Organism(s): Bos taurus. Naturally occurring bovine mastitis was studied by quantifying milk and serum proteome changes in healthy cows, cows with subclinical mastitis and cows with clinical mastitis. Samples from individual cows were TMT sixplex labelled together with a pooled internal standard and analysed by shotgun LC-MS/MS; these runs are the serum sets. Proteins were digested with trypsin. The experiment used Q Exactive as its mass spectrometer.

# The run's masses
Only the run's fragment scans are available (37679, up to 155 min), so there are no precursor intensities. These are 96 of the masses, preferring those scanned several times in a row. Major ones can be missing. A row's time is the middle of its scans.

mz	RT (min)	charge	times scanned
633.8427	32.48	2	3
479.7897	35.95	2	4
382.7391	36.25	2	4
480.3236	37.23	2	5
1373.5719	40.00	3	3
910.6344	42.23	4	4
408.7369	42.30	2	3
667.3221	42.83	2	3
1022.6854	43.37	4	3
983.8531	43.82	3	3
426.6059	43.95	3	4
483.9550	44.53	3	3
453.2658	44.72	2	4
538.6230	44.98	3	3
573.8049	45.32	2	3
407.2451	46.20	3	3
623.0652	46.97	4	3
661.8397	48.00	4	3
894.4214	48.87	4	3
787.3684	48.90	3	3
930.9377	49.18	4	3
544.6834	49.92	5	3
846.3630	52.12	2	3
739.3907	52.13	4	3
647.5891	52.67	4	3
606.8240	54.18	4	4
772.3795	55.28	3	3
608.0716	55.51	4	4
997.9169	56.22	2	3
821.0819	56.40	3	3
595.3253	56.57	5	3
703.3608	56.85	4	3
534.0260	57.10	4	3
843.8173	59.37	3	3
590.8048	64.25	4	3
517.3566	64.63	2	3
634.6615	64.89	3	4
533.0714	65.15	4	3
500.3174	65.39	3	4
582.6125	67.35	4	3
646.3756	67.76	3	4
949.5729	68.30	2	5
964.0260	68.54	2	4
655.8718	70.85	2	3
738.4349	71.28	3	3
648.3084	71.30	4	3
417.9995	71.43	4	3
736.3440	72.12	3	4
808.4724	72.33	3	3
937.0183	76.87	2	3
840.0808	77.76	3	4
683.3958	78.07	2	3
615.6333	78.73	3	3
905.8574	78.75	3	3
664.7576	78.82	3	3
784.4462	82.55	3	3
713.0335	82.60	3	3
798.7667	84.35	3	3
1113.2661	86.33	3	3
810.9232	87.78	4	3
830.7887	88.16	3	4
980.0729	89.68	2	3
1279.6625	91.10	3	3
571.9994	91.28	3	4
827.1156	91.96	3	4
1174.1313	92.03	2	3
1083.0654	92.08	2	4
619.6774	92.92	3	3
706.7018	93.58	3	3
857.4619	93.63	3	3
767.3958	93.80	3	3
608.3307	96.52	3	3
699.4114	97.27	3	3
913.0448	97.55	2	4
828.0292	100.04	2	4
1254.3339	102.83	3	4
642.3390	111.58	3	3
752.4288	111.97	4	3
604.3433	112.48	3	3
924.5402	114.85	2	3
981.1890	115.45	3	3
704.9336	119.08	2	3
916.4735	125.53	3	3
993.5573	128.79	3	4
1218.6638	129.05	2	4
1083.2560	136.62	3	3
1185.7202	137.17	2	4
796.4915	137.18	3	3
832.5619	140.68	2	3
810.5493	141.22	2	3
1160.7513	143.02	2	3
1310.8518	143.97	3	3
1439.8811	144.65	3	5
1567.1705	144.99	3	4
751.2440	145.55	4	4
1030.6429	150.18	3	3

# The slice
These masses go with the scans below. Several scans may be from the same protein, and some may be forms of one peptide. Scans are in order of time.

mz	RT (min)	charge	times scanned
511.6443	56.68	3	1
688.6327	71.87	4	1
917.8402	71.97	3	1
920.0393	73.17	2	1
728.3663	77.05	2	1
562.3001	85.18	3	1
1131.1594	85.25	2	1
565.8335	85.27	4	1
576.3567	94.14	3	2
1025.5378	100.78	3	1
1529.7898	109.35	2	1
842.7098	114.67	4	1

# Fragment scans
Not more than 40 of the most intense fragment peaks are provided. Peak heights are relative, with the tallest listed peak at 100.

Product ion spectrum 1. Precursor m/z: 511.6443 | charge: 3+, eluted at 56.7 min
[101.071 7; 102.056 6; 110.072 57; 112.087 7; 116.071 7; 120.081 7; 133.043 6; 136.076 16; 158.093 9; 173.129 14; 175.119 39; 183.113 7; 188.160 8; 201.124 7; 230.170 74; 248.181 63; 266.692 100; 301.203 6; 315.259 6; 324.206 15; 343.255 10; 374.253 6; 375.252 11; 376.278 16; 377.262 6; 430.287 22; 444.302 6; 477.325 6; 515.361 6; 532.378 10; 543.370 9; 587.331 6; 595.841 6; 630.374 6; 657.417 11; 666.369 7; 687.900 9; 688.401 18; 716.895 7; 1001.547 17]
Labelled peaks: 175.119 -> y1 +R, 532.378 -> y2 +K[+229.1629], 266.692 -> y2^2, 324.206 -> y3^2 +N[+0.9840], 595.841 -> y8^2, 343.255 -> b1 +[+229.1629]-L, 430.287 -> b2 +S, 543.370 -> b3 +I, 657.417 -> b4 +N, 1001.547 -> b7 +TQN[+0.9840], 158.093 -> y1-17, 630.374 -> y3-17, 315.259 -> a1, 173.129 -> internal SI-28, 183.113 -> internal SI-18, 201.124 -> internal SI, 101.071 -> imm. Q, 112.087 -> imm. R-17, 230.170 -> tag ion
Sequences that fit:
1. [+229.1629]-LSINTQN[+0.9840]K[+229.1629]R	near certain

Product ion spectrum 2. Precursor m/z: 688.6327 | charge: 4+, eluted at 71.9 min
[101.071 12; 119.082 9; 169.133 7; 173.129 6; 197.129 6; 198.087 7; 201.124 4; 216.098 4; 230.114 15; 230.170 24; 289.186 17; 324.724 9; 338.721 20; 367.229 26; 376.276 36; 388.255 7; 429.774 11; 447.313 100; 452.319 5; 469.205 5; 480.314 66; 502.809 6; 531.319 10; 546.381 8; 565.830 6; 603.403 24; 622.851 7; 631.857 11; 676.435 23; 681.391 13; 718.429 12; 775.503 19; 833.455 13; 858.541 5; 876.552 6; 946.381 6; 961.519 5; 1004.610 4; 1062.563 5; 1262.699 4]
Labelled peaks: 376.276 -> y1 +K[+229.1629], 447.313 -> y2 +A, 546.381 -> y3 +V, 603.403 -> y4 +G, 718.429 -> y5 +D, 833.455 -> y6 +D, 961.519 -> y7 +Q, 1062.563 -> y8 +T, 367.229 -> b1 +[+229.1629]-H, 480.314 -> b2 +I, 289.186 -> b3^2 +P, 676.435 -> b4 +V, 338.721 -> b4^2, 775.503 -> b5 +V, 388.255 -> b5^2, 876.552 -> b6 +T, 1004.610 -> b7 +Q, 502.809 -> b7^2, 531.319 -> b8^2 +G, 1262.699 -> b10 +SN, 631.857 -> b10^2, 681.391 -> b11^2 +V, 858.541 -> b6-18, 429.774 -> b6-18^2, 565.830 -> b9-18^2, 622.851 -> b10-18^2, 452.319 -> a2, 169.133 -> internal PV-28, 173.129 -> internal VT-28, 197.129 -> internal PV, 198.087 -> internal QS-18, 201.124 -> internal VT, 216.098 -> internal QS, 230.114 -> internal TQ, 101.071 -> imm. Q, 230.170 -> tag ion
Sequences that fit:
1. [+229.1629]-HIPVVTQGSNVQSLTQDDGVAK[+229.1629]	near certain

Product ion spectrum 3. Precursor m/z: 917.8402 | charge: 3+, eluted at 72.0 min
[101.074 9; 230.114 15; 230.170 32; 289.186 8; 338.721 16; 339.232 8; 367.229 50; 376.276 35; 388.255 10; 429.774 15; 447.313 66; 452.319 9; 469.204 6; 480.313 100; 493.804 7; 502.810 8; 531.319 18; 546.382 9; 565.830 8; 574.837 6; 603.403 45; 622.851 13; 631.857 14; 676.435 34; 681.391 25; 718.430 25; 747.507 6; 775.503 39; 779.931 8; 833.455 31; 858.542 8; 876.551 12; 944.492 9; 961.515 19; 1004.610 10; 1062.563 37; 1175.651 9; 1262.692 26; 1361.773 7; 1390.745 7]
The same neutral mass as scan 2, at another charge and at about the same time. Shared peaks include scan 2's y1, y2, y3, y4, y5, y6, y7 and y8.
Labelled peaks: 376.276 -> y1 +K[+229.1629], 447.313 -> y2 +A, 546.382 -> y3 +V, 603.403 -> y4 +G, 718.430 -> y5 +D, 833.455 -> y6 +D, 961.515 -> y7 +Q, 1062.563 -> y8 +T, 1175.651 -> y9 +L, 1390.745 -> y11 +QS, 367.229 -> b1 +[+229.1629]-H, 480.313 -> b2 +I, 289.186 -> b3^2 +P, 676.435 -> b4 +V, 338.721 -> b4^2, 775.503 -> b5 +V, 388.255 -> b5^2, 876.551 -> b6 +T, 1004.610 -> b7 +Q, 502.810 -> b7^2, 531.319 -> b8^2 +G, 574.837 -> b9^2 +S, 631.857 -> b10^2 +N, 1361.773 -> b11 +V, 681.391 -> b11^2, 944.492 -> y7-17, 858.542 -> b6-18, 429.774 -> b6-18^2, 493.804 -> b7-18^2, 565.830 -> b9-18^2, 622.851 -> b10-18^2, 779.931 -> b13-18^2, 339.232 -> a1, 452.319 -> a2, 747.507 -> a5, 230.114 -> internal TQ, 230.170 -> tag ion
Sequences that fit:
1. [+229.1629]-HIPVVTQGSNVQSLTQDDGVAK[+229.1629]	near certain

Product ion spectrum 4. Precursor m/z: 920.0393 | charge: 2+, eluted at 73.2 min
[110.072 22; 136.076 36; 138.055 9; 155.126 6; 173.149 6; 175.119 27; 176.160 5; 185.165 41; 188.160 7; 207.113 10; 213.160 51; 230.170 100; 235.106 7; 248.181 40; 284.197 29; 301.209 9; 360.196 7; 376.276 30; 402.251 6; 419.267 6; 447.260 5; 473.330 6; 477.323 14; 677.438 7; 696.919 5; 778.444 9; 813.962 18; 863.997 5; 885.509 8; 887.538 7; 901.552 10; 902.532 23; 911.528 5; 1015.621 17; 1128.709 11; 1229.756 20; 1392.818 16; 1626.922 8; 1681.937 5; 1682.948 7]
Labelled peaks: 175.119 -> y1 +R, 360.196 -> y3 +GQ, 902.532 -> y6 +NAK[+229.1629], 1015.621 -> y7 +I, 1128.709 -> y8 +L, 1229.756 -> y9 +T, 1392.818 -> y10 +Y, 696.919 -> y10^2, 778.444 -> y11^2 +Y, 1626.922 -> y12 +A, 813.962 -> y12^2, 213.160 -> b2 +LV, 284.197 -> b3 +A, 447.260 -> b4 +Y, 885.509 -> y6-17, 185.165 -> a2, 419.267 -> a4, 911.528 -> precursor-17^2, 207.113 -> internal AY-28, 235.106 -> internal AY, 136.076 -> imm. Y, 230.170 -> tag ion
Sequences that fit:
1. LVAYYTLINAK[+229.1629]GQR	near certain

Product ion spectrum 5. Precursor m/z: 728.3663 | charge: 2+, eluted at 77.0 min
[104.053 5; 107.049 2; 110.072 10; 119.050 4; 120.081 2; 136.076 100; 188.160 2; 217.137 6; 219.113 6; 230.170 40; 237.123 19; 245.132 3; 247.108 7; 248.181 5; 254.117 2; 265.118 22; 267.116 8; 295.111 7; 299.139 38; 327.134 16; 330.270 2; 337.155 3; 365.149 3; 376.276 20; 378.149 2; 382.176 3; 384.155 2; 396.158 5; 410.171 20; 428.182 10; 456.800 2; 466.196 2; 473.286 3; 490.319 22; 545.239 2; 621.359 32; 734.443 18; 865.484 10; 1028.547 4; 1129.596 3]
Labelled peaks: 376.276 -> y1 +K[+229.1629], 490.319 -> y2 +N, 621.359 -> y3 +M, 734.443 -> y4 +I, 865.484 -> y5 +M, 1028.547 -> y6 +Y, 1129.596 -> y7 +T, 327.134 -> b2 +YY, 428.182 -> b3 +T, 410.171 -> b3-18, 299.139 -> a2, 217.137 -> internal MI-28, 237.123 -> internal YT-28, 245.132 -> internal MI, 247.108 -> internal YT-18, 265.118 -> internal YT, 267.116 -> internal YM-28, 295.111 -> internal YM, 378.149 -> internal TYM-18, 396.158 -> internal TYM, 104.053 -> imm. M, 136.076 -> imm. Y, 230.170 -> tag ion
Sequences that fit:
1. YYTYMIMNK[+229.1629]	near certain

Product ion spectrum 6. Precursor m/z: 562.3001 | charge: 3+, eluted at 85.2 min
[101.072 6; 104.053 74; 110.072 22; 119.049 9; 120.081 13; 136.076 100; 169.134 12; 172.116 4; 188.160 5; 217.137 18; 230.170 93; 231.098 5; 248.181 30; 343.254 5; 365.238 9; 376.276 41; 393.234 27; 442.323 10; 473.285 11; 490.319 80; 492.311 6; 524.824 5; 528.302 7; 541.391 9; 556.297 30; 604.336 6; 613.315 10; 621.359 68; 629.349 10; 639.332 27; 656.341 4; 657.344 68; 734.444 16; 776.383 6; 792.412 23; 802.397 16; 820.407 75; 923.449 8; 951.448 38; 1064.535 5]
Compared with scan 5, this peptide measures about 229.16 Da heavier. Recurring here: that scan's y1, y2, y3 and y4. Shifted by that mass: that scan's b2 to 556.297, b3 to 657.344.
Labelled peaks: 376.276 -> y1 +K[+229.1629], 490.319 -> y2 +N, 621.359 -> y3 +M, 734.444 -> y4 +I, 393.234 -> b1 +[+229.1629]-Y, 556.297 -> b2 +Y, 657.344 -> b3 +T, 820.407 -> b4 +Y, 951.448 -> b5 +M, 1064.535 -> b6 +I, 604.336 -> y3-17, 639.332 -> b3-18, 802.397 -> b4-18, 365.238 -> a1, 528.302 -> a2, 629.349 -> a3, 792.412 -> a4, 923.449 -> a5, 104.053 -> imm. M, 136.076 -> imm. Y, 230.170 -> tag ion
Sequences that fit:
1. [+229.1629]-YYTYMIMNK[+229.1629]	near certain

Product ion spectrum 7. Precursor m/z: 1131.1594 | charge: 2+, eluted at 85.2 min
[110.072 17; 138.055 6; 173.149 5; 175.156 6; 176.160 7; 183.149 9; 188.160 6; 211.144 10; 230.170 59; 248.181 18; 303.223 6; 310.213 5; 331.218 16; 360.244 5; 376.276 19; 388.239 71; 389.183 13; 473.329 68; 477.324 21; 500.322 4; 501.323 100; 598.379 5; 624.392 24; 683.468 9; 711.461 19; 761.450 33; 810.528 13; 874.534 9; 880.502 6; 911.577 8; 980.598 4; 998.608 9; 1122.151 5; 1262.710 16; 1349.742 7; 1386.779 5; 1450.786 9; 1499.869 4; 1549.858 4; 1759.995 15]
Labelled peaks: 376.276 -> y1 +K[+229.1629], 477.324 -> y2 +T, 624.392 -> y3 +F, 761.450 -> y4 +H, 874.534 -> y5 +I, 1262.710 -> y8 +PYQ, 1349.742 -> y9 +S, 1450.786 -> y10 +T, 1549.858 -> y11 +V, 1759.995 -> y13 +PI, 880.502 -> y13^2, 331.218 -> b1 +[+229.1629]-T, 388.239 -> b2 +G, 501.323 -> b3 +I, 598.379 -> b4 +P, 711.461 -> b5 +I, 810.528 -> b6 +V, 911.577 -> b7 +T, 998.608 -> b8 +S, 1386.779 -> b11 +PYQ, 1499.869 -> b12 +I, 980.598 -> b8-18, 303.223 -> a1, 360.244 -> a2, 473.329 -> a3, 683.468 -> a5, 1122.151 -> precursor-17^2, 183.149 -> internal IP-28, 211.144 -> internal IP, 310.213 -> internal PIV, 389.183 -> internal PYQ, 110.072 -> imm. H, 230.170 -> tag ion
Sequences that fit:
1. [+229.1629]-TGIPIVTSPYQIHFTK[+229.1629] as its M+1 isotope	near certain

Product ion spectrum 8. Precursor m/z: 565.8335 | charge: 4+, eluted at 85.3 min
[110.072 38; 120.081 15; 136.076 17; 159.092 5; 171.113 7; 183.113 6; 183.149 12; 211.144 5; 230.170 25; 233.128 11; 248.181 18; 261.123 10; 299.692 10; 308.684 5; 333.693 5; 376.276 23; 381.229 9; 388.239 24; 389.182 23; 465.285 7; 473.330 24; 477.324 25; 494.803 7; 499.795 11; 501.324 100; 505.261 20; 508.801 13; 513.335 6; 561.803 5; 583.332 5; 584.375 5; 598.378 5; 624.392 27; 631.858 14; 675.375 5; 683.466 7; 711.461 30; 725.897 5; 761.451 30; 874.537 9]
Labelled peaks: 376.276 -> y1 +K[+229.1629], 477.324 -> y2 +T, 624.392 -> y3 +F, 761.451 -> y4 +H, 381.229 -> y4^2, 874.537 -> y5 +I, 583.332 -> y7^2 +YQ, 631.858 -> y8^2 +P, 675.375 -> y9^2 +S, 725.897 -> y10^2 +T, 388.239 -> b2 +[+229.1629]-TG, 501.324 -> b3 +I, 598.378 -> b4 +P, 711.461 -> b5 +I, 473.330 -> a3, 683.466 -> a5, 171.113 -> internal GI, 183.149 -> internal IP-28, 211.144 -> internal IP, 233.128 -> internal PY-28, 261.123 -> internal PY, 389.182 -> internal PYQ, 110.072 -> imm. H, 120.081 -> imm. F, 136.076 -> imm. Y, 230.170 -> tag ion
Sequences that fit:
1. [+229.1629]-TGIPIVTSPYQIHFTK[+229.1629]	near certain

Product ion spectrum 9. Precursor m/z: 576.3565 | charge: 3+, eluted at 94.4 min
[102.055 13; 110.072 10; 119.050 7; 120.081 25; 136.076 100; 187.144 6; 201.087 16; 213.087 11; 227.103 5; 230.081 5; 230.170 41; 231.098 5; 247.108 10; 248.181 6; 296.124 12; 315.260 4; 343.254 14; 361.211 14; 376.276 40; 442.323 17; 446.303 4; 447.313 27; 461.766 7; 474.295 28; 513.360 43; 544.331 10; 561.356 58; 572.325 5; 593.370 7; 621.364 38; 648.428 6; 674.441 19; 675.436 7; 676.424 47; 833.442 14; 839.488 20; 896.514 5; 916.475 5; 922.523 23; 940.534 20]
Labelled peaks: 376.276 -> y1 +K[+229.1629], 447.313 -> y2 +A, 561.356 -> y3 +N, 674.441 -> y4 +I, 343.254 -> b1 +[+229.1629]-L, 442.323 -> b2 +V, 513.360 -> b3 +A, 676.424 -> b4 +Y, 839.488 -> b5 +Y, 940.534 -> b6 +T, 544.331 -> y3-17, 922.523 -> b6-18, 315.260 -> a1, 648.428 -> a4, 136.076 -> imm. Y, 230.170 -> tag ion
Sequences that fit:
1. [+229.1629]-LVAYYTLINAK[+229.1629]	near certain

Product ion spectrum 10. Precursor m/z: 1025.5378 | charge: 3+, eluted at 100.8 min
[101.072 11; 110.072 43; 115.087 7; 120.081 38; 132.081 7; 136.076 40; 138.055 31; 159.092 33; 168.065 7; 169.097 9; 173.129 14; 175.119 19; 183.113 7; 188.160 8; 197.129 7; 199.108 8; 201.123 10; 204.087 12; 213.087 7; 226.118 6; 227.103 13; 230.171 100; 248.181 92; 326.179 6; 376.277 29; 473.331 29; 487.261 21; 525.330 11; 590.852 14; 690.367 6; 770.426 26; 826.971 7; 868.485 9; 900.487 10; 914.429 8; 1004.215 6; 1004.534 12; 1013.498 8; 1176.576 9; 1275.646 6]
Labelled peaks: 175.119 -> y1 +R, 487.261 -> y5, 914.429 -> y9, 1013.498 -> y10 +V, 1176.576 -> y11 +Y, 1275.646 -> y12 +V, 525.330 -> b5^2, 590.852 -> b6^2 +M, 770.426 -> b9^2 +PFD, 826.971 -> b10^2 +L, 900.487 -> b11^2 +M[+15.9949], 326.179 -> y3-17, 120.081 -> imm. F, 136.076 -> imm. Y, 230.171 -> tag ion
Sequences that fit:
1. [+229.1629]-FFK[+229.1629]PAMPFDLM[+15.9949]VYVTNPDGSPAR	very likely

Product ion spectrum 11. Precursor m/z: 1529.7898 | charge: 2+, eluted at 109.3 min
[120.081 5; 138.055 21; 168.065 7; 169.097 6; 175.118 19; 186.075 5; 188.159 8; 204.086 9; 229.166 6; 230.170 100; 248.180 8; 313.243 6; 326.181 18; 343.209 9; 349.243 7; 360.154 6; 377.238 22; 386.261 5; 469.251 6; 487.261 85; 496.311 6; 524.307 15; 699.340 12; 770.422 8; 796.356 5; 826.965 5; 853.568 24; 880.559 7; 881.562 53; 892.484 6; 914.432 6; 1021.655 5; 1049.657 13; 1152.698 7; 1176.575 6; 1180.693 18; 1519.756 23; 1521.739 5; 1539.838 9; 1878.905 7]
Compared with scan 10, the neutral mass is about 16.03 Da lighter. Recurring here: that scan's y1, y5 and y9. Moved by the same mass, divided by the ion's charge: scan 10's b11^2 to 892.484.
Labelled peaks: 175.118 -> y1 +R, 343.209 -> y3 +PA, 487.261 -> y5 +GS, 699.340 -> y7 +PD, 914.432 -> y9 +TN, 1519.756 -> y14, 1878.905 -> y17 +PFD, 377.238 -> b1 +[+229.1629]-F, 524.307 -> b2 +F, 881.562 -> b3 +K[+229.1629], 1049.657 -> b5 +PA, 1180.693 -> b6 +M, 1539.838 -> b9 +PFD, 892.484 -> b11^2 +LM, 326.181 -> y3-17, 469.251 -> y5-18, 796.356 -> y8-17, 349.243 -> a1, 496.311 -> a2, 853.568 -> a3, 1021.655 -> a5, 1152.698 -> a6, 169.097 -> internal PA, 360.154 -> internal PFD, 120.081 -> imm. F, 230.170 -> tag ion
Sequences that fit:
1. [+229.1629]-FFK[+229.1629]PAMPFDLMVYVTNPDGSPAR	very likely

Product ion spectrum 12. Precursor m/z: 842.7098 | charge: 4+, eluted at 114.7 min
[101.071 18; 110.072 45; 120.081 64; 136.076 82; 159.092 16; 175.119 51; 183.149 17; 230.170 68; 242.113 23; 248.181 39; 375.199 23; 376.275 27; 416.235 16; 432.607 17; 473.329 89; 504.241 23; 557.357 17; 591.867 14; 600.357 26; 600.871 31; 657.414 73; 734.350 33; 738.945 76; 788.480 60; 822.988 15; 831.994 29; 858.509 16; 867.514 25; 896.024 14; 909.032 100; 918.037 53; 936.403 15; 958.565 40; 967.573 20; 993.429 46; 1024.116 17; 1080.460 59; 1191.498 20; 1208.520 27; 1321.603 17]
Labelled peaks: 175.119 -> y1 +R, 375.199 -> y3 +AE, 504.241 -> y4 +E, 734.350 -> y6 +MV, 936.403 -> y8 +SD, 993.429 -> y9 +G, 1080.460 -> y10 +S, 1208.520 -> y11 +Q, 1321.603 -> y12 +L, 416.235 -> b2 +[+229.1629]-AD, 600.357 -> b4 +AL, 557.357 -> b7^2 +VGK[+229.1629], 600.871 -> b8^2 +S, 657.414 -> b9^2 +I, 738.945 -> b10^2 +Y, 788.480 -> b11^2 +V, 831.994 -> b12^2 +S, 867.514 -> b13^2 +A, 918.037 -> b14^2 +T, 967.573 -> b15^2 +V, 1024.116 -> b16^2 +I, 1191.498 -> y11-17, 591.867 -> b8-18^2, 822.988 -> b12-18^2, 858.509 -> b13-18^2, 909.032 -> b14-18^2, 958.565 -> b15-18^2, 101.071 -> imm. Q, 136.076 -> imm. Y, 230.170 -> tag ion
Sequences that fit:
1. [+229.1629]-ADALVGK[+229.1629]SIYVSATVILQSGSDMVEAER	near certain

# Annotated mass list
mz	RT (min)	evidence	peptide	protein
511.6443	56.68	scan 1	[+229.1629]-LSINTQN[+0.9840]K[+229.1629]R	C3
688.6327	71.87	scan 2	[+229.1629]-HIPVVTQGSNVQSLTQDDGVAK[+229.1629]	C3
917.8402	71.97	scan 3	[+229.1629]-HIPVVTQGSNVQSLTQDDGVAK[+229.1629]	C3
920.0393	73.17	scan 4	LVAYYTLINAK[+229.1629]GQR	C3
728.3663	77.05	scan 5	YYTYMIMNK[+229.1629]	C3
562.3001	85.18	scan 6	[+229.1629]-YYTYMIMNK[+229.1629]	C3
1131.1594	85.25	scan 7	[+229.1629]-TGIPIVTSPYQIHFTK[+229.1629] as its M+1 isotope	C3
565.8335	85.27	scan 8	[+229.1629]-TGIPIVTSPYQIHFTK[+229.1629]	C3
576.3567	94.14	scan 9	[+229.1629]-LVAYYTLINAK[+229.1629]	C3
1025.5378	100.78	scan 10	[+229.1629]-FFK[+229.1629]PAMPFDLM[+15.9949]VYVTNPDGSPAR	C3
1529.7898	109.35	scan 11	[+229.1629]-FFK[+229.1629]PAMPFDLMVYVTNPDGSPAR	C3
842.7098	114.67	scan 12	[+229.1629]-ADALVGK[+229.1629]SIYVSATVILQSGSDMVEAER	C3

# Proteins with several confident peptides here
- Scans 1, 2, 3, 4, 5, 6, 7, 8, 9, 10, 11 and 12: 8 peptides of Complement C3 (C3, Q2UVX4). These scans cover residues 315-358, 362-415, 487-495 and 529-542 of its 1661 residues.